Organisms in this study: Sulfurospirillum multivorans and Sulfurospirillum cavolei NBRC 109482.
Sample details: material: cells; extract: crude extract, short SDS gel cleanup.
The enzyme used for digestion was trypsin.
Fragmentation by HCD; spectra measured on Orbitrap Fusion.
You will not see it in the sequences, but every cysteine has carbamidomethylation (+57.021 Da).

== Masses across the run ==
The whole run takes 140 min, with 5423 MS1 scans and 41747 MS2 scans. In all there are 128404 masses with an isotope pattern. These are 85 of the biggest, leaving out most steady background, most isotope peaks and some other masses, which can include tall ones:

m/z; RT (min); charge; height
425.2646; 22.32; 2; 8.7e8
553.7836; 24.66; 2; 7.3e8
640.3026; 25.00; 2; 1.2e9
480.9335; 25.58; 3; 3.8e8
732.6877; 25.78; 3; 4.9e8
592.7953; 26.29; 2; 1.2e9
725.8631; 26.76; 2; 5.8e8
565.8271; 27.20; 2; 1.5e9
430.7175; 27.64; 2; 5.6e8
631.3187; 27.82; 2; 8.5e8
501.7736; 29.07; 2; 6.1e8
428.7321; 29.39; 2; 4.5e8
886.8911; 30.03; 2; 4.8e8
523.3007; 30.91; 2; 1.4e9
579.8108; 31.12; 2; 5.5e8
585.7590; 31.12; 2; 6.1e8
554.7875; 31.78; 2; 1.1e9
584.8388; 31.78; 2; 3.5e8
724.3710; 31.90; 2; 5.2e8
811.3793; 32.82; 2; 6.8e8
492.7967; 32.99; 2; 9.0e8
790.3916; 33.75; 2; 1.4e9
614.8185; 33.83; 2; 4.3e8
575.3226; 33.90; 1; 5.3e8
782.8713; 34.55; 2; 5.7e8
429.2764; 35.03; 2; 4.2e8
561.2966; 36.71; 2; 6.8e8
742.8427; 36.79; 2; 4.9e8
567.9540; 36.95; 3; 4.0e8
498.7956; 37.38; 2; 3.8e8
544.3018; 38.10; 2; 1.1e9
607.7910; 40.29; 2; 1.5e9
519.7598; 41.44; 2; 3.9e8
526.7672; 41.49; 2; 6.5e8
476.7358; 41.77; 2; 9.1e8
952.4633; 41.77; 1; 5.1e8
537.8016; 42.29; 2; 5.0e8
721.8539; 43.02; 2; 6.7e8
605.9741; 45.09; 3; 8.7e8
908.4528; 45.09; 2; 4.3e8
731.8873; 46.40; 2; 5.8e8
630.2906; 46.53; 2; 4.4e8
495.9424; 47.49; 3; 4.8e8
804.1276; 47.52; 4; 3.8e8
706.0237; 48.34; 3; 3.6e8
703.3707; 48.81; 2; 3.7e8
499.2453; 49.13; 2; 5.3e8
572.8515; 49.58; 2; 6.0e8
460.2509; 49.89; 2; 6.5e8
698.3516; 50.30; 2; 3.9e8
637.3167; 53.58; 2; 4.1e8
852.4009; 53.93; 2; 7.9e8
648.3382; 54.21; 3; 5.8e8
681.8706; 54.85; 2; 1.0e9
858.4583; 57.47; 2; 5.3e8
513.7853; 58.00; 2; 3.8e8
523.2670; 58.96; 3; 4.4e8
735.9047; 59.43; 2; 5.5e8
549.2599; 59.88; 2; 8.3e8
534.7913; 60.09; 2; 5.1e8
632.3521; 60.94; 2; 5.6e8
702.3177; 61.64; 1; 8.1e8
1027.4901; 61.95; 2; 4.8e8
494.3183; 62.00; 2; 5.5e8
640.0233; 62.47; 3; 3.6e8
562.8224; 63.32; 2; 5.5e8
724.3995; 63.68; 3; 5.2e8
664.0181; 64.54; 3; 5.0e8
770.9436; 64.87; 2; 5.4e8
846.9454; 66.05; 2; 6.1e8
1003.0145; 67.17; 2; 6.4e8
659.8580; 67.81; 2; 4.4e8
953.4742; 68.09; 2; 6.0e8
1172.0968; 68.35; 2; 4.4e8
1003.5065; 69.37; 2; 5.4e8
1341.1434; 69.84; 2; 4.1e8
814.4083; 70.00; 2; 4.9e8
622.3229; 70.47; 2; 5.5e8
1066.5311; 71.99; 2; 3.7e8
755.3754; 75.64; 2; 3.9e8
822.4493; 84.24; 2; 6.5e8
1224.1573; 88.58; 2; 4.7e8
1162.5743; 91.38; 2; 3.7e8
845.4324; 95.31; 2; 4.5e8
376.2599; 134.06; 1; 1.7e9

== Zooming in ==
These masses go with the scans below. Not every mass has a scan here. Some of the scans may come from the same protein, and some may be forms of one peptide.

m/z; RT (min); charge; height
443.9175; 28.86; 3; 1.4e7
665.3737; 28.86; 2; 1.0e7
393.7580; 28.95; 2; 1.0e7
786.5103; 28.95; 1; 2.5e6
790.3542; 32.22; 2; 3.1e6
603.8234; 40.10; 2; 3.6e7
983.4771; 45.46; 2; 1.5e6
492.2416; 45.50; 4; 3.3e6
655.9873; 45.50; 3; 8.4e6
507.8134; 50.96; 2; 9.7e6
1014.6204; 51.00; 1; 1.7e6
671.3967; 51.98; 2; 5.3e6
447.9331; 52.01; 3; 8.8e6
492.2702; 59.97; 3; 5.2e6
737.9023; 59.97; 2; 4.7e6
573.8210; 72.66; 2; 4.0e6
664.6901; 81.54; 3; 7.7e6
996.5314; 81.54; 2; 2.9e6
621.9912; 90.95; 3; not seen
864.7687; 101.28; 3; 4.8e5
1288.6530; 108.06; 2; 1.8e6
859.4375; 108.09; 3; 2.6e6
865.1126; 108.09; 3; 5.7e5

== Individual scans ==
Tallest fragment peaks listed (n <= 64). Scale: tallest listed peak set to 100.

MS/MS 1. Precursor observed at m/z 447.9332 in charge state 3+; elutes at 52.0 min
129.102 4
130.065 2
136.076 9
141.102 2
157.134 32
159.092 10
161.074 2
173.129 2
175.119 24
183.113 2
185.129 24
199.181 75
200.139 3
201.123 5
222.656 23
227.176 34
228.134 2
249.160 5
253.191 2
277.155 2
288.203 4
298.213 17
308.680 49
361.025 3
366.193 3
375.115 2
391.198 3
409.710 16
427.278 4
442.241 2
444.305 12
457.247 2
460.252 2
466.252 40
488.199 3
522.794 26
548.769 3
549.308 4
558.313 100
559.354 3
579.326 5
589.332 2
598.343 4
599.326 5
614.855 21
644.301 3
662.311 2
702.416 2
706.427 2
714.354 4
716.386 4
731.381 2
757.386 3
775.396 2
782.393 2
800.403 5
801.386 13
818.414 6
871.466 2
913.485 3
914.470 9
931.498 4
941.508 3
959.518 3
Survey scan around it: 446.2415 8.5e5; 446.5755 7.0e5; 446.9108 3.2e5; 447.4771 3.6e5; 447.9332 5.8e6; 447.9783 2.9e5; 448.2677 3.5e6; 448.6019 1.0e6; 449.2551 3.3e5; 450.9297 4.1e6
Ion assignments:
- 175.119: y1 +R
- 444.305: y3 +LR
- 222.656: y3^2
- 308.680: y5^2 +GD
- 731.381: y6 +D
- 366.193: y6^2
- 818.414: y7 +S
- 409.710: y7^2
- 931.498: y8 +L
- 466.252: y8^2
- 522.794: y9^2 +I
- 558.313: y10^2 +A
- 614.855: y11^2 +L
- 227.176: b2 +LL
- 298.213: b3 +A
- 427.278: y3-NH3
- 598.343: y5-H2O
- 599.326: y5-NH3
- 714.354: y6-NH3
- 800.403: y7-H2O
- 801.386: y7-NH3
- 913.485: y8-H2O
- 914.470: y8-NH3
- 457.247: y8-H2O^2
- 549.308: y10-H2O^2
- 199.181: a2
- 157.134: int LA-CO
- 173.129: int LS-CO
- 183.113: int LS-H2O
- 185.129: int LA
- 201.123: int LS
- 375.115: int SDGD
- 442.241: int GDLR
Peptide call: LLAILSDGDLRR (prob. 99%)

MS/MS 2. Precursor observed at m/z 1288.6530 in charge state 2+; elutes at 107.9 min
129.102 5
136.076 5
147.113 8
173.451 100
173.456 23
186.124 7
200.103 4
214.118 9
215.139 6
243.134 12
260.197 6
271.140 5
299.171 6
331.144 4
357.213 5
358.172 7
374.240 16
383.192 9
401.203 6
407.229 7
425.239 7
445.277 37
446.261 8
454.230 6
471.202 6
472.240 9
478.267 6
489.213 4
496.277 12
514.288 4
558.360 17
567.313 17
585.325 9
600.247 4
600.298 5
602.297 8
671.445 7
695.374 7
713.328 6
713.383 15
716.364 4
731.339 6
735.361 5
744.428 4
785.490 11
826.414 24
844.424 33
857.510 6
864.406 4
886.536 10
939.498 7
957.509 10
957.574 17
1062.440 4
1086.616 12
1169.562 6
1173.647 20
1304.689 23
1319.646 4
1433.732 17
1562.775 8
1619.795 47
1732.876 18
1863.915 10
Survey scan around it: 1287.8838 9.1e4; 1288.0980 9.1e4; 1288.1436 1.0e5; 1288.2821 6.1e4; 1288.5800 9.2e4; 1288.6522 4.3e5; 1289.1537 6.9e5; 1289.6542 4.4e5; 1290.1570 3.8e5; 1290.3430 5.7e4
Ion assignments:
- 147.113: y1 +K
- 260.197: y2 +I
- 374.240: y3 +N
- 445.277: y4 +A
- 558.360: y5 +I
- 671.445: y6 +L
- 785.490: y7 +N
- 886.536: y8 +T
- 957.574: y9 +A
- 1086.616: y10 +E
- 1173.647: y11 +S
- 1304.689: y12 +M
- 1433.732: y13 +E
- 1562.775: y14 +E
- 1619.795: y15 +G
- 1732.876: y16 +I
- 1863.915: y17 +M
- 243.134: b2 +EL
- 514.288: b5 +LSA
- 585.325: b6 +A
- 713.383: b7 +Q
- 844.424: b8 +M
- 957.509: b9 +I
- 129.102: y1-H2O
- 357.213: y3-NH3
- 425.239: b4-H2O
- 496.277: b5-H2O
- 567.313: b6-H2O
- 695.374: b7-H2O
- 826.414: b8-H2O
- 939.498: b9-H2O
- 215.139: a2
- 200.103: int AQ
- 271.140: int AAQ
- 299.171: int IAN
- 331.144: int AQM
- 358.172: int SAAQ
Peptide call: ELLSAAQMIGEEMSEATNLIANIK (prob. 99%)

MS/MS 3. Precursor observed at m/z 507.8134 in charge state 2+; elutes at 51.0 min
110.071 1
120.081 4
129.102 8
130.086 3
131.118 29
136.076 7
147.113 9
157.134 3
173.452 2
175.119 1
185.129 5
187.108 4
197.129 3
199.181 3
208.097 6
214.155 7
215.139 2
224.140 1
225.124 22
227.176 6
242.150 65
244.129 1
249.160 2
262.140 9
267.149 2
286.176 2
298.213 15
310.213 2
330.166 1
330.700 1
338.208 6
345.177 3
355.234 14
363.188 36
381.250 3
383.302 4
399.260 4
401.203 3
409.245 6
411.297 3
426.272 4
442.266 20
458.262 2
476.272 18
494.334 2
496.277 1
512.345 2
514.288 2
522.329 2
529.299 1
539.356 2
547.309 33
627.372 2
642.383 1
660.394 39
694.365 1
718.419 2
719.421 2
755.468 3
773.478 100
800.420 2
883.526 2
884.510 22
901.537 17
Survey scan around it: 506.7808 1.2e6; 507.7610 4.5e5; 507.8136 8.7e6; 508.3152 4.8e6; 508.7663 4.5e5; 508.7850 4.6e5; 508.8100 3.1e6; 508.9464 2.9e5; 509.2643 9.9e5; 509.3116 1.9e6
Ion assignments:
- 147.113: y1 +K
- 262.140: y2 +D
- 363.188: y3 +T
- 476.272: y4 +I
- 547.309: y5 +A
- 660.394: y6 +L
- 330.700: y6^2
- 773.478: y7 +L
- 901.537: y8 +Q
- 242.150: b2 +IQ
- 355.234: b3 +L
- 539.356: b5 +LA
- 129.102: y1-H2O
- 130.086: y1-NH3
- 244.129: y2-H2O
- 345.177: y3-H2O
- 458.262: y4-H2O
- 529.299: y5-H2O
- 642.383: y6-H2O
- 755.468: y7-H2O
- 883.526: y8-H2O
- 884.510: y8-NH3
- 442.266: y8-H2O^2
- 224.140: b2-H2O
- 225.124: b2-NH3
- 338.208: b3-NH3
- 522.329: b5-NH3
- 214.155: a2
- 157.134: int LA-CO
- 185.129: int LA
- 197.129: int IT-H2O
- 199.181: int LL-CO
- 215.139: int IT
- 227.176: int LL
- 286.176: int AIT
- 298.213: int LLA
- 330.166: int ITD
- 399.260: int LAIT
- 401.203: int AITD
- 411.297: int LLAI
- 426.272: int QLLA
Peptide call: IQLLAITDK (prob. 99%)

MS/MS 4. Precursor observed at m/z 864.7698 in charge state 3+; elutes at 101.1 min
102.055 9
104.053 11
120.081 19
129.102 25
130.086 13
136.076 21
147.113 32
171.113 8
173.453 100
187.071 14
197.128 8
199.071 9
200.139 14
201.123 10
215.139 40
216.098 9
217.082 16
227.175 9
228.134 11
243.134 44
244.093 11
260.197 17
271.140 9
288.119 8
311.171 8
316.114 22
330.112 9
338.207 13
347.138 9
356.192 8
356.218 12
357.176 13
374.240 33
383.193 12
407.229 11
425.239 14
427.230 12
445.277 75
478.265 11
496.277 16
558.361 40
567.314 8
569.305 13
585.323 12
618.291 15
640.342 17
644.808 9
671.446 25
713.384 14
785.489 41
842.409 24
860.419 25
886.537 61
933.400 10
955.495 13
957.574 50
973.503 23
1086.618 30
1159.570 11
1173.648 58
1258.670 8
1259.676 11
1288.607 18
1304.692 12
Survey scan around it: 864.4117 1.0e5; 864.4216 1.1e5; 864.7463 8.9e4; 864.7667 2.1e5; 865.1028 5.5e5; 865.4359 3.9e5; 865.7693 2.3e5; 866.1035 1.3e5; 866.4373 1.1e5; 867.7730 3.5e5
Against scan 2, the neutral mass is about 16.00 Da heavier. Shared peaks include that scan's y5, y6, y7, y8, y9, y10, y11 and y12. Moved by the same mass: scan 2's b8 to 860.419, b9 to 973.503.
Ion assignments:
- 147.113: y1 +K
- 260.197: y2 +I
- 374.240: y3 +N
- 445.277: y4 +A
- 558.361: y5 +I
- 671.446: y6 +L
- 785.489: y7 +N
- 886.537: y8 +T
- 957.574: y9 +A
- 1086.618: y10 +E
- 1173.648: y11 +S
- 1304.692: y12 +M
- 243.134: b2 +EL
- 356.218: b3 +L
- 585.323: b6 +SAA
- 713.384: b7 +Q
- 860.419: b8 +M[Oxidation]
- 973.503: b9 +I
- 1159.570: b11 +GE
- 1288.607: b12 +E
- 129.102: y1-H2O
- 130.086: y1-NH3
- 338.207: b3-H2O
- 425.239: b4-H2O
- 496.277: b5-H2O
- 567.314: b6-H2O
- 842.409: b8-H2O
- 955.495: b9-H2O
- 102.055: a1
- 215.139: a2
- 171.113: int IG
- 187.071: int GE
- 199.071: int SE-H2O
- 200.139: int NL-CO
- 201.123: int LS
- 216.098: int TN
- 217.082: int SE
- 227.175: int LL
- 228.134: int NL
- 271.140: int AAQ
- 288.119: int SEA
- 316.114: int GEE
- 347.138: int AQM[Oxidation]
- 104.053: immonium M
Peptide call: ELLSAAQM[Oxidation]IGEEMSEATNLIANIK (prob. 99%)

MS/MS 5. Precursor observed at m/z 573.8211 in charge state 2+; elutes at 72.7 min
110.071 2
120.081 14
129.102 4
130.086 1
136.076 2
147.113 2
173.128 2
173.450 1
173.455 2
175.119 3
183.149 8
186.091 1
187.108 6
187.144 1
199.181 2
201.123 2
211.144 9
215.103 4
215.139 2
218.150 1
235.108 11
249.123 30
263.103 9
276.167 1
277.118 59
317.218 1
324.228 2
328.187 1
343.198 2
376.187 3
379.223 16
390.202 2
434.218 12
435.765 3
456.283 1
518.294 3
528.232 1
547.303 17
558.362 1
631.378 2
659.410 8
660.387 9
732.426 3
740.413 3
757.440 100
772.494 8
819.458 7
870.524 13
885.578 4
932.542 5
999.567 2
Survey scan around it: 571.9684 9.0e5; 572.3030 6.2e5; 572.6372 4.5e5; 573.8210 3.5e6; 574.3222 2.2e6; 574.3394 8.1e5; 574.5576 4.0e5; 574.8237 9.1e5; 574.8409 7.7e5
Ion assignments:
- 175.119: y1 +R
- 434.218: y4 +GMA
- 547.303: y5 +I
- 660.387: y6 +L
- 757.440: y7 +P
- 379.223: y7^2
- 870.524: y8 +I
- 435.765: y8^2
- 999.567: y9 +E
- 277.118: b2 +FE
- 390.202: b3 +I
- 740.413: y7-NH3
- 249.123: a2
- 183.149: int IP-CO
- 211.144: int IP
- 324.228: int IPL
- 120.081: immonium F
Peptide call: FEIPLIGMAR (prob. 99%)
Probable second peptide in the scan: DFLLTQLVAK/2 at m/z 574.34, with y1 147.113, y2 218.150, b2 263.103, y3 317.218, b3 376.187, y5 558.362, y6 659.410, y7 772.494, y8 885.578

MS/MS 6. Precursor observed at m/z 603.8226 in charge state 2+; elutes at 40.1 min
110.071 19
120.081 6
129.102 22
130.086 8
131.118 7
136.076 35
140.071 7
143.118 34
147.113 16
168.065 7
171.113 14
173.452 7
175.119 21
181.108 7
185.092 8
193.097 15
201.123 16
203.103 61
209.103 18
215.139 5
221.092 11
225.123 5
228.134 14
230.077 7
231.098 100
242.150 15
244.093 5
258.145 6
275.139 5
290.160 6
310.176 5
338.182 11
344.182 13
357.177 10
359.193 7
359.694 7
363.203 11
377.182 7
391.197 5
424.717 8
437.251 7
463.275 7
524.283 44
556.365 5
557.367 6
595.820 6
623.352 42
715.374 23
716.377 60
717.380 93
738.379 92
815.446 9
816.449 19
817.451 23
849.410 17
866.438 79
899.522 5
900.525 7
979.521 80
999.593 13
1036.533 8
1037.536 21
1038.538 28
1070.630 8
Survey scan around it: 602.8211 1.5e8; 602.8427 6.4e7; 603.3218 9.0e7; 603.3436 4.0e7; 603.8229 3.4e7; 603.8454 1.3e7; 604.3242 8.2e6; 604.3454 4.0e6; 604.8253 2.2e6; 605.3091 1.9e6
Ion assignments: no ion series assigned
Peptide call: no confident match

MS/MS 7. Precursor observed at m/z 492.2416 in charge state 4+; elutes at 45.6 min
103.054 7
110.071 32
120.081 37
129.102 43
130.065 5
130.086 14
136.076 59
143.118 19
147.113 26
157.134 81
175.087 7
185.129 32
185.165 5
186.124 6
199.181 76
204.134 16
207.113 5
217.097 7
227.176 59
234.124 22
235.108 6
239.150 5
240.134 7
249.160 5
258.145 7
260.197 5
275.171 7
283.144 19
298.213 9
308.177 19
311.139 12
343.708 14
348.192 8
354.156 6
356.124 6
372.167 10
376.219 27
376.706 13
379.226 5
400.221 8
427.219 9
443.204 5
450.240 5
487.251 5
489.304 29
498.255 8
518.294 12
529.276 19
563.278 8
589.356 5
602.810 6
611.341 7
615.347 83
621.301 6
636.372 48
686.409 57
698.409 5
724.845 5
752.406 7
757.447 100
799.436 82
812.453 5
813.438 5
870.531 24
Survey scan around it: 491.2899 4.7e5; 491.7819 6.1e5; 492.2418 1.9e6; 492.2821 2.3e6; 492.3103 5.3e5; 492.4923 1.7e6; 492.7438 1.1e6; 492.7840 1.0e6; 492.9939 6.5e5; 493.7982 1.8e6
Ion assignments:
- 147.113: y1 +K
- 204.134: y2 +G
- 518.294: y6
- 615.347: y7 +P
- 308.177: y7^2
- 752.406: y8 +H
- 376.706: y8^2
- 450.240: y9^2 +F
- 529.276: y11^2 +AS
- 602.810: y12^2 +F
- 129.102: y1-H2O
- 130.086: y1-NH3
- 186.124: y2-H2O
- 372.167: b3-H2O
- 234.124: a2
- 240.134: int GSL-H2O
- 258.145: int GSL
- 443.204: int ASFH
- 110.071: immonium H
- 120.081: immonium F
Peptide call: NFQKEDFASFHPGGSLGK (prob. 90%)
Probable second peptide in the scan: ILAPSEIIK/2 at m/z 492.31, with b2 227.176, y2 260.197, b3 298.213, y5 589.356, b6 611.341, y6 686.409, y7 757.447, y8 870.531

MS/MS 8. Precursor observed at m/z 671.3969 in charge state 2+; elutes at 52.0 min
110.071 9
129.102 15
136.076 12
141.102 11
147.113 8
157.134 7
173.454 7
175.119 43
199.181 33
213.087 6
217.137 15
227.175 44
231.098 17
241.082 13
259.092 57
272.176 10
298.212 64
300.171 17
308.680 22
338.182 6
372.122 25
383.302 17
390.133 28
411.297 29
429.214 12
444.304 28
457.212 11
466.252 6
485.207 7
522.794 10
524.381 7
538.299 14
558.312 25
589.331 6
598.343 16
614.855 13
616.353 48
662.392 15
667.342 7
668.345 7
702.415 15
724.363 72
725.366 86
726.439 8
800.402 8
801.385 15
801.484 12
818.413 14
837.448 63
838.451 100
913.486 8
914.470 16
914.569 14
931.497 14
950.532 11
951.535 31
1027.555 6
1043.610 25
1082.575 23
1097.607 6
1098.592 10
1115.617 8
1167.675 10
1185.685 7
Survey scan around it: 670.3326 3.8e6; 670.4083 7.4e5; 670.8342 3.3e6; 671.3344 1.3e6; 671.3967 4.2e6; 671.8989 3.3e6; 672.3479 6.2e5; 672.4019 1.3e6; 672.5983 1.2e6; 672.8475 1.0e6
Same neutral mass as scan 1, in a different charge state and at about the same time. Shared peaks include that scan's y1, y3, y7, y8, y8^2, y9^2, y10^2 and y11^2.
Ion assignments:
- 175.119: y1 +R
- 444.304: y3 +LR
- 616.353: y5 +GD
- 818.413: y7 +SD
- 931.497: y8 +L
- 466.252: y8^2
- 522.794: y9^2 +I
- 1115.617: y10 +A
- 558.312: y10^2
- 614.855: y11^2 +L
- 227.175: b2 +LL
- 298.212: b3 +A
- 411.297: b4 +I
- 524.381: b5 +L
- 726.439: b7 +SD
- 1167.675: b11
- 598.343: y5-H2O
- 800.402: y7-H2O
- 801.385: y7-NH3
- 913.486: y8-H2O
- 914.470: y8-NH3
- 1027.555: y9-NH3
- 1097.607: y10-H2O
- 1098.592: y10-NH3
- 199.181: a2
- 383.302: a4
- 662.392: precursor-H2O^2
Peptide call: LLAILSDGDLRR (prob. 99%)
Probable second peptide in the scan: LWELVIEANKK/2 at m/z 671.89, with y1 147.113, b2 300.171, b3 429.214, y5 589.331, y6 702.415, y7 801.484, y8 914.569, y9 1043.610

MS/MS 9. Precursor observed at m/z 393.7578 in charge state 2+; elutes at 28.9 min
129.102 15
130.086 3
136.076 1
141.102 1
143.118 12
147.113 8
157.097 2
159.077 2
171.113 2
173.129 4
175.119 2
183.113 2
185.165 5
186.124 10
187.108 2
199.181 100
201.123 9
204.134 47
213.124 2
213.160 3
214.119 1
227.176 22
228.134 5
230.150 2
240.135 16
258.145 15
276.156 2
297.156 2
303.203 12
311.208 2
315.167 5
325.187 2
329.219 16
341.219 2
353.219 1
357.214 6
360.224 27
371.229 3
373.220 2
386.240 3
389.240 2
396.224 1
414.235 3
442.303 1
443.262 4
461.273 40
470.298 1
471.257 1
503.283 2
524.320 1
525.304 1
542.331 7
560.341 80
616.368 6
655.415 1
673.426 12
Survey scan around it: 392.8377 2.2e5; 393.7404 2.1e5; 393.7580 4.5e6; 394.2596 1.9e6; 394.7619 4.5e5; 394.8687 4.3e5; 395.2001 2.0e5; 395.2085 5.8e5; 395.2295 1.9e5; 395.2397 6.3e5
Ion assignments:
- 147.113: y1 +K
- 204.134: y2 +G
- 303.203: y3 +V
- 360.224: y4 +G
- 461.273: y5 +T
- 560.341: y6 +V
- 673.426: y7 +I
- 227.176: b2 +LI
- 129.102: y1-H2O
- 130.086: y1-NH3
- 186.124: y2-H2O
- 187.108: y2-NH3
- 443.262: y5-H2O
- 542.331: y6-H2O
- 655.415: y7-H2O
- 199.181: a2
- 157.097: int GV
- 159.077: int TG
- 173.129: int VT-CO
- 183.113: int VT-H2O
- 185.165: int IV-CO
- 201.123: int VT
- 213.160: int IV
- 214.119: int GVG
- 240.135: int VTG-H2O
- 258.145: int VTG
- 315.167: int TGVG
- 357.214: int VTGV
- 371.229: int IVTG
Peptide call: LIVTGVGK (prob. 99%)

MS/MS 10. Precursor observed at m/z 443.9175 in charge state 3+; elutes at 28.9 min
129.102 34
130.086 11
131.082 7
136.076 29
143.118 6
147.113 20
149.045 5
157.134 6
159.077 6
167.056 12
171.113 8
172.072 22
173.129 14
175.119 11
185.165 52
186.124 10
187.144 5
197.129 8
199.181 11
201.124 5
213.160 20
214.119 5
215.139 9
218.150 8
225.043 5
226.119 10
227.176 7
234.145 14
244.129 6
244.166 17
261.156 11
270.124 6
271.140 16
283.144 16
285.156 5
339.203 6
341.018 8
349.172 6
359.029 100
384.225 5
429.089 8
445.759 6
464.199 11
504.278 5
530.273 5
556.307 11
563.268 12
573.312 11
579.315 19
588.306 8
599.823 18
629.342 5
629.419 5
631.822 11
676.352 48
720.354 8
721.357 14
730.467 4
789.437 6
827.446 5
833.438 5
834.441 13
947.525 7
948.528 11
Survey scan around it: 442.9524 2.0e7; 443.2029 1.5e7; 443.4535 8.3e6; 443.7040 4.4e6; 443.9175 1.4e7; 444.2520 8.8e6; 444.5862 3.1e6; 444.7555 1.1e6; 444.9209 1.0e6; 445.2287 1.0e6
Ion assignments:
- 147.113: y1 +K
- 261.156: y2 +N
- 131.082: y2^2
- 504.278: y4 +KD
- 720.354: y6 +TD
- 833.438: y7 +I
- 171.113: b2 +LG
- 285.156: b3 +N
- 384.225: b4 +V
- 129.102: y1-H2O
- 130.086: y1-NH3
- 244.129: y2-NH3
- 599.823: y11-H2O^2
- 143.118: a2
Peptide call: LGNVLITDKDNK (prob. 90%)

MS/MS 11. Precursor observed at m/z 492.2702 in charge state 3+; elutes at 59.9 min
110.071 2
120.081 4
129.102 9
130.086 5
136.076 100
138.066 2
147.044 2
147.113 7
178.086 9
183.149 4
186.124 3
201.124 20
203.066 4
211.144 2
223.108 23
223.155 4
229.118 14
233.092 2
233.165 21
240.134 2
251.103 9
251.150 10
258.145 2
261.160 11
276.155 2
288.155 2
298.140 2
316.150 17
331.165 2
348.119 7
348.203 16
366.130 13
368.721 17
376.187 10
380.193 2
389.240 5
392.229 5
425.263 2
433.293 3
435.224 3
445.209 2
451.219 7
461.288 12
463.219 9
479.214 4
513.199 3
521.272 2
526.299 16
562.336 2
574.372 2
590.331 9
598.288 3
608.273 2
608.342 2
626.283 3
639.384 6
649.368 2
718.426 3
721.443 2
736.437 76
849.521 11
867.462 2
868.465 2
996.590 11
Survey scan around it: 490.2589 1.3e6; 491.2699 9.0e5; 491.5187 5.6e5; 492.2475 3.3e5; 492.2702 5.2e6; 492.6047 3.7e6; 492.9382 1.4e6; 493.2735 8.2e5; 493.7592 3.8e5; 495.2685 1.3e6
Ion assignments:
- 147.113: y1 +K
- 276.155: y2 +E
- 389.240: y3 +I
- 526.299: y4 +H
- 639.384: y5 +L
- 736.437: y6 +P
- 368.721: y6^2
- 849.521: y7 +I
- 425.263: y7^2
- 996.590: y8 +F
- 251.103: b2 +YS
- 366.130: b3 +D
- 479.214: b4 +I
- 626.283: b5 +F
- 129.102: y1-H2O
- 130.086: y1-NH3
- 258.145: y2-H2O
- 718.426: y6-H2O
- 233.092: b2-H2O
- 348.119: b3-H2O
- 608.273: b5-H2O
- 223.108: a2
- 451.219: a4
- 598.288: a5
- 183.149: int IP-CO
- 201.124: int DI-CO
- 203.066: int SD
- 211.144: int IP
- 223.155: int LH-CO
- 229.118: int DI
- 233.165: int IF-CO
- 251.150: int LH
- 261.160: int IF
- 298.140: int SDI-H2O
- 316.150: int SDI
- 348.203: int PLH
- 376.187: int DIF
- 380.193: int HIE
- 461.288: int IPLH
- 463.219: int SDIF
- 590.331: int PLHIE
- 110.071: immonium H
- 120.081: immonium F
- 136.076: immonium Y
Peptide call: YSDIFIPLHIEK (prob. 99%)

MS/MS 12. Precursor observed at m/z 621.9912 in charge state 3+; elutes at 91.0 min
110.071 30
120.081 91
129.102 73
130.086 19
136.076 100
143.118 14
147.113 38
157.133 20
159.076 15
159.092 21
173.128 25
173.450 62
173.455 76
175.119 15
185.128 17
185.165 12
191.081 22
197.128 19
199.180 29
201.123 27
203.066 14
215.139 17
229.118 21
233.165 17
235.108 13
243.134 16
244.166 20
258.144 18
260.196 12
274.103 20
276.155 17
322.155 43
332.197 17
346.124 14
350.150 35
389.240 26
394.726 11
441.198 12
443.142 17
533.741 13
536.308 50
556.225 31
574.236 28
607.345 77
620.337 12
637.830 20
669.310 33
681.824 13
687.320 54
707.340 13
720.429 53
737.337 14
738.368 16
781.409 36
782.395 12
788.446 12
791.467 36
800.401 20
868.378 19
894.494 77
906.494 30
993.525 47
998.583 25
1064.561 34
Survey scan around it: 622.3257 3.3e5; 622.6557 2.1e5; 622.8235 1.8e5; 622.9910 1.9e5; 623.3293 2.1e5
Ion assignments:
- 147.113: y1 +K
- 276.155: y2 +E
- 389.240: y3 +I
- 536.308: y4 +F
- 607.345: y5 +A
- 720.429: y6 +L
- 791.467: y7 +A
- 906.494: y8 +D
- 993.525: y9 +S
- 1064.561: y10 +A
- 229.118: b2 +LD
- 574.236: b5 +DET
- 687.320: b6 +L
- 800.401: b7 +L
- 129.102: y1-H2O
- 130.086: y1-NH3
- 258.144: y2-H2O
- 556.225: b5-H2O
- 669.310: b6-H2O
- 782.395: b7-H2O
- 201.123: a2
- 157.133: int LA-CO
- 159.076: int AS
- 185.128: int LA
- 197.128: int TL-H2O
- 203.066: int SD
- 215.139: int TL
- 243.134: int IE
- 274.103: int ASD
- 332.197: int LAF
- 346.124: int DET
- 120.081: immonium F
Peptide call: LDDETLLASDALAFIEK (prob. 99%)

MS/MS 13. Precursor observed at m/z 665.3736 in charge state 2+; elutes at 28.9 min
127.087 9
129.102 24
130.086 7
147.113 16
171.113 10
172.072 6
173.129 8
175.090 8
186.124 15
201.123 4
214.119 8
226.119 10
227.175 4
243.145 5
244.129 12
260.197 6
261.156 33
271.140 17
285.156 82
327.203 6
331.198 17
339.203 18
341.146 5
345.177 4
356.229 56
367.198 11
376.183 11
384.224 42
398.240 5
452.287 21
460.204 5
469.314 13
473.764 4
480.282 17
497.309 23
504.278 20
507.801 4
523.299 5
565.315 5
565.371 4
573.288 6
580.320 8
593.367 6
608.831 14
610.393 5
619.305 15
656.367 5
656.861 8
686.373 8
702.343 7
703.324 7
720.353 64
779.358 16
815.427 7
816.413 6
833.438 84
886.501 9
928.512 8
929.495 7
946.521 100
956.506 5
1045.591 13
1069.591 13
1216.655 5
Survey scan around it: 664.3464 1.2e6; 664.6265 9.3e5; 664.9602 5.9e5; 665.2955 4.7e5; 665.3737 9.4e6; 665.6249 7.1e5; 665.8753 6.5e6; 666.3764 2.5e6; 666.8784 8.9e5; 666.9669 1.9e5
Same neutral mass as scan 10, in a different charge state and at about the same time. Shared peaks include that scan's b2, b3, b4, y1, y2, y4, y6 and y7.
Ion assignments:
- 147.113: y1 +K
- 261.156: y2 +N
- 376.183: y3 +D
- 504.278: y4 +K
- 619.305: y5 +D
- 720.353: y6 +T
- 833.438: y7 +I
- 946.521: y8 +L
- 473.764: y8^2
- 1045.591: y9 +V
- 523.299: y9^2
- 580.320: y10^2 +N
- 1216.655: y11 +G
- 608.831: y11^2
- 171.113: b2 +LG
- 285.156: b3 +N
- 384.224: b4 +V
- 497.309: b5 +L
- 610.393: b6 +I
- 1069.591: b10
- 129.102: y1-H2O
- 130.086: y1-NH3
- 243.145: y2-H2O
- 244.129: y2-NH3
- 702.343: y6-H2O
- 703.324: y6-NH3
- 815.427: y7-H2O
- 816.413: y7-NH3
- 928.512: y8-H2O
- 929.495: y8-NH3
- 367.198: b4-NH3
- 480.282: b5-NH3
- 593.367: b6-NH3
- 356.229: a4
- 469.314: a5
- 656.367: precursor-H2O^2
- 656.861: precursor-NH3^2
- 172.072: int GN
- 186.124: int NV-CO
- 214.119: int NV
- 227.175: int LI
- 271.140: int GNV
- 327.203: int NVL
- 345.177: int TDK
- 460.204: int TDKD
Peptide call: LGNVLITDKDNK (prob. 99%)

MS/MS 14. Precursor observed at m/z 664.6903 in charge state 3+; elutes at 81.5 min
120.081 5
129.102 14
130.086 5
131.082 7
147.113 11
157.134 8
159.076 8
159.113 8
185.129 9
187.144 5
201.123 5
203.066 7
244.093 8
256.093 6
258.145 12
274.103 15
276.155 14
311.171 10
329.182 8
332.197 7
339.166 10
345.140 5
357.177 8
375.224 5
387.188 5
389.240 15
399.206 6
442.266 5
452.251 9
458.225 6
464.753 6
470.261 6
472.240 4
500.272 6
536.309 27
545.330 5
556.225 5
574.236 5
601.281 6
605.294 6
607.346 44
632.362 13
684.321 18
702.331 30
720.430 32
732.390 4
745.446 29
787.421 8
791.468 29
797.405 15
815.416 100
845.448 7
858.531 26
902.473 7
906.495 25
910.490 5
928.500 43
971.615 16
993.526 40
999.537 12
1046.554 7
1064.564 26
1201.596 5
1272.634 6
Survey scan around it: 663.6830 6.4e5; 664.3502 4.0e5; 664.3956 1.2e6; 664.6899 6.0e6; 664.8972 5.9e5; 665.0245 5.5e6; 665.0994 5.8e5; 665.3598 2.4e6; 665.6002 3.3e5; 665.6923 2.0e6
Against scan 12, the neutral mass is about 128.10 Da heavier. Shared peaks include scan 12's y3, y4, y5, y6, y7, y8, y9 and y10. Moved by the same mass: scan 12's b5 to 702.331 (b6 here), b6 to 815.416 (b7 here), b7 to 928.500 (b8 here).
Ion assignments:
- 147.113: y1 +K
- 276.155: y2 +E
- 389.240: y3 +I
- 536.309: y4 +F
- 607.346: y5 +A
- 720.430: y6 +L
- 791.468: y7 +A
- 906.495: y8 +D
- 993.526: y9 +S
- 1064.564: y10 +A
- 472.240: b4
- 601.281: b5 +E
- 702.331: b6 +T
- 815.416: b7 +L
- 928.500: b8 +L
- 464.753: b8^2
- 999.537: b9 +A
- 500.272: b9^2
- 1201.596: b11 +SD
- 1272.634: b12 +A
- 129.102: y1-H2O
- 130.086: y1-NH3
- 258.145: y2-H2O
- 1046.554: y10-H2O
- 684.321: b6-H2O
- 797.405: b7-H2O
- 399.206: b7-H2O^2
- 910.490: b8-H2O
- 787.421: a7
- 131.082: int AS-CO
- 157.134: int LA-CO
- 159.076: int AS
- 185.129: int LA
- 203.066: int SD
- 256.093: int ASD-H2O
- 274.103: int ASD
- 332.197: int LAF
- 345.140: int ASDA
- 387.188: int LASD
- 120.081: immonium F
Peptide call: KLDDETLLASDALAFIEK (prob. 99%)
Probable second peptide in the scan: EGGLLILSGILDK/2 at m/z 664.40, with b3 244.093, b4 357.177, y3 375.224, b5 470.261, y5 545.330, y6 632.362, y7 745.446, y8 858.531, y9 971.615

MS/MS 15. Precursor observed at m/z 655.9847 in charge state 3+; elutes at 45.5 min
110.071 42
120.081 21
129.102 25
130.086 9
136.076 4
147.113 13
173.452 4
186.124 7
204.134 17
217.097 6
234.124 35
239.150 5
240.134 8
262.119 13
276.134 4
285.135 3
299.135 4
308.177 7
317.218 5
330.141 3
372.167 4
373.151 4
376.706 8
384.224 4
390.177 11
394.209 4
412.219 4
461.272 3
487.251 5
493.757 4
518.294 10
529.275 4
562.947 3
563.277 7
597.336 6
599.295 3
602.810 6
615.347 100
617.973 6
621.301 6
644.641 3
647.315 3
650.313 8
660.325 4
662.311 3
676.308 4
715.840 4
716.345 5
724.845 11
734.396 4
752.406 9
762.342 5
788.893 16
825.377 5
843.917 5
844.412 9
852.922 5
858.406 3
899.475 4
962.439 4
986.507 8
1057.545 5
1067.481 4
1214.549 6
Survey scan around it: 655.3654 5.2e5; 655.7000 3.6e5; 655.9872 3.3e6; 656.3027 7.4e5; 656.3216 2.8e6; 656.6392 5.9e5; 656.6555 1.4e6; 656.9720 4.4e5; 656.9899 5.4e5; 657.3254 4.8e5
The same neutral mass as scan 7, in a different charge state and at about the same time. The peaks in common include scan 7's y2, y6, y7, y7^2, y8, y8^2, y11^2 and y12^2.
Ion assignments:
- 147.113: y1 +K
- 204.134: y2 +G
- 317.218: y3 +L
- 461.272: y5 +GS
- 518.294: y6 +G
- 615.347: y7 +P
- 308.177: y7^2
- 752.406: y8 +H
- 376.706: y8^2
- 899.475: y9 +F
- 986.507: y10 +S
- 493.757: y10^2
- 1057.545: y11 +A
- 529.275: y11^2
- 602.810: y12^2 +F
- 660.325: y13^2 +D
- 788.893: y15^2 +KE
- 852.922: y16^2 +Q
- 617.973: y17^3 +F
- 262.119: b2 +NF
- 390.177: b3 +Q
- 647.315: b5 +KE
- 762.342: b6 +D
- 1067.481: b9 +FAS
- 1214.549: b10 +F
- 676.308: b11^2 +H
- 825.377: b15^2
- 129.102: y1-H2O
- 130.086: y1-NH3
- 186.124: y2-H2O
- 597.336: y7-H2O
- 734.396: y8-H2O
- 843.917: y16-H2O^2
- 844.412: y16-NH3^2
- 372.167: b3-H2O
- 373.151: b3-NH3
- 962.439: b8-H2O
- 234.124: a2
- 650.313: precursor-NH3^3
- 276.134: int FQ
- 285.135: int FH
- 299.135: int PGGS
- 412.219: int PGGSL
- 110.071: immonium H
- 120.081: immonium F
Peptide call: NFQKEDFASFHPGGSLGK (prob. 99%)

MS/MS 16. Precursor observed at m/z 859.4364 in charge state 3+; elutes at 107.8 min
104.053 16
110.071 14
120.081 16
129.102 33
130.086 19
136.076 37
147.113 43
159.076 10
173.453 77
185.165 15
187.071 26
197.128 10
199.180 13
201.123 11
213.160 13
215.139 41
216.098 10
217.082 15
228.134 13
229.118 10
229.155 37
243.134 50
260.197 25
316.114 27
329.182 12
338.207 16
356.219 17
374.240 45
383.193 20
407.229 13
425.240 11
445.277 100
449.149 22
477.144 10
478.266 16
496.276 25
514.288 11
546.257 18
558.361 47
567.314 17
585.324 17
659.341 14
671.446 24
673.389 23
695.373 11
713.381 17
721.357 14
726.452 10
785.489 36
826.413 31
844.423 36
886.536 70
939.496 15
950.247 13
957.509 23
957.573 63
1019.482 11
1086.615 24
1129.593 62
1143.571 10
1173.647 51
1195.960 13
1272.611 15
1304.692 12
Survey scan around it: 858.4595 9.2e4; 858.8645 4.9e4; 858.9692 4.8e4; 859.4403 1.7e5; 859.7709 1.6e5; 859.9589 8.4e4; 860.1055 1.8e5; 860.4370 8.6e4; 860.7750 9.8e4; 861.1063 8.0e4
Same neutral mass as scan 2, in a different charge state and at about the same time. The peaks in common include that scan's y5, y6, y7, y8, y9, y10, y11 and y12.
Ion assignments:
- 147.113: y1 +K
- 260.197: y2 +I
- 374.240: y3 +N
- 445.277: y4 +A
- 558.361: y5 +I
- 671.446: y6 +L
- 785.489: y7 +N
- 886.536: y8 +T
- 957.573: y9 +A
- 1086.615: y10 +E
- 1173.647: y11 +S
- 1304.692: y12 +M
- 243.134: b2 +EL
- 356.219: b3 +L
- 514.288: b5 +SA
- 585.324: b6 +A
- 713.381: b7 +Q
- 844.423: b8 +M
- 957.509: b9 +I
- 1143.571: b11 +GE
- 1272.611: b12 +E
- 129.102: y1-H2O
- 130.086: y1-NH3
- 338.207: b3-H2O
- 425.240: b4-H2O
- 496.276: b5-H2O
- 567.314: b6-H2O
- 695.373: b7-H2O
- 826.413: b8-H2O
- 939.496: b9-H2O
- 215.139: a2
- 159.076: int SA
- 187.071: int GE
- 201.123: int LS
- 216.098: int TN
- 217.082: int SE
- 228.134: int NL
- 316.114: int GEE
- 329.182: int TNL
- 104.053: immonium M
Peptide call: ELLSAAQMIGEEMSEATNLIANIK (prob. 99%)

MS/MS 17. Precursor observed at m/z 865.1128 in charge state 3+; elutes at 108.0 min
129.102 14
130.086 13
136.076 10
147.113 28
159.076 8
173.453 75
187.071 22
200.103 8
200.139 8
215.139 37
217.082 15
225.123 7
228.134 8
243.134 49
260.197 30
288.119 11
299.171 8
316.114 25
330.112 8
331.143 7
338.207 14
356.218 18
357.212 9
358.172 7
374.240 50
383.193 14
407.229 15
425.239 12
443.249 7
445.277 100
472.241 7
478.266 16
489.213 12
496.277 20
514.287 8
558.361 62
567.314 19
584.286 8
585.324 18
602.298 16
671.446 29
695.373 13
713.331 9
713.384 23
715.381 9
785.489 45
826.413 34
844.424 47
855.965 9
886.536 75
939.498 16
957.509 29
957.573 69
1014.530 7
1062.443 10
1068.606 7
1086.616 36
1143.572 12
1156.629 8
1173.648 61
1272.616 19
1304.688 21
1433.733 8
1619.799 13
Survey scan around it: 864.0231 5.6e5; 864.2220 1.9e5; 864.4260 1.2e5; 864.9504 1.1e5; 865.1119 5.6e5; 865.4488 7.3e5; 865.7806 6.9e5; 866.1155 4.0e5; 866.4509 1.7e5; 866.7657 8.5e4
Ion assignments:
- 147.113: y1 +K
- 260.197: y2 +I
- 374.240: y3 +N
- 445.277: y4 +A
- 558.361: y5 +I
- 671.446: y6 +L
- 785.489: y7 +N
- 886.536: y8 +T
- 957.573: y9 +A
- 1086.616: y10 +E
- 1173.648: y11 +S
- 243.134: b2 +EL
- 356.218: b3 +L
- 443.249: b4 +S
- 514.287: b5 +A
- 585.324: b6 +A
- 713.384: b7 +Q
- 844.424: b8 +M
- 957.509: b9 +I
- 1014.530: b10 +G
- 1143.572: b11 +E
- 1272.616: b12 +E
- 129.102: y1-H2O
- 130.086: y1-NH3
- 357.212: y3-NH3
- 1068.606: y10-H2O
- 1156.629: y11-NH3
- 225.123: b2-H2O
- 338.207: b3-H2O
- 425.239: b4-H2O
- 496.277: b5-H2O
- 567.314: b6-H2O
- 695.373: b7-H2O
- 826.413: b8-H2O
- 939.498: b9-H2O
- 215.139: a2
- 159.076: int SA
- 187.071: int GE
- 200.103: int AQ
- 200.139: int NL-CO
- 217.082: int SE
- 228.134: int NL
- 288.119: int SEA
- 299.171: int IAN
- 316.114: int GEE
- 331.143: int AQM
- 358.172: int SAAQ
Peptide call: ELLSAAQMIGEEM[Oxidation]SEATNLIANIK with an M+1 precursor (prob. 90%)

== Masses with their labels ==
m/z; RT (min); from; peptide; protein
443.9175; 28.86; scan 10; LGNVLITDKDNK; kdsD
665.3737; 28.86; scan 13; LGNVLITDKDNK; kdsD
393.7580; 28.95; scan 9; LIVTGVGK; kdsD
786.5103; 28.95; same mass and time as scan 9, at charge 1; LIVTGVGK; kdsD
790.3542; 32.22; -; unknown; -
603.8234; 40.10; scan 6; unknown; -
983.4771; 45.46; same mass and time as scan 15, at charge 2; NFQKEDFASFHPGGSLGK; kdsD
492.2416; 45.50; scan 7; NFQKEDFASFHPGGSLGK; kdsD
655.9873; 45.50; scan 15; NFQKEDFASFHPGGSLGK; kdsD
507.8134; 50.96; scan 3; IQLLAITDK; kdsD
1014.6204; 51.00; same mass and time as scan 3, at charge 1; IQLLAITDK; kdsD
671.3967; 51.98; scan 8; LLAILSDGDLRR; kdsD
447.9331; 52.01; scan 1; LLAILSDGDLRR; kdsD
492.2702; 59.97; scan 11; YSDIFIPLHIEK; kdsD
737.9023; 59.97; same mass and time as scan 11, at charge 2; YSDIFIPLHIEK; kdsD
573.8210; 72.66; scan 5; FEIPLIGMAR; kdsD
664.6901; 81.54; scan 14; KLDDETLLASDALAFIEK; kdsD
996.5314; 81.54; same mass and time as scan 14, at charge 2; KLDDETLLASDALAFIEK; kdsD
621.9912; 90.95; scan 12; LDDETLLASDALAFIEK; kdsD
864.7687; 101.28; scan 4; ELLSAAQM[Oxidation]IGEEMSEATNLIANIK; kdsD
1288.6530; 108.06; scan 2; ELLSAAQMIGEEMSEATNLIANIK; kdsD
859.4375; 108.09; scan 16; ELLSAAQMIGEEMSEATNLIANIK; kdsD
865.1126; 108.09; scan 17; ELLSAAQMIGEEM[Oxidation]SEATNLIANIK with an M+1 precursor; kdsD

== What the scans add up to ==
- Scans 1, 2, 3, 4, 5, 7, 8, 9, 10, 11, 12, 13, 14, 15, 16 and 17: 10 peptides of Arabinose 5-phosphate isomerase (kdsD, A0AA86AIX9). These scans cover residues 18-41, 44-51, 114-123, 132-143, 175-192, 228-251, 274-291 and 294-302 of its 321 residues.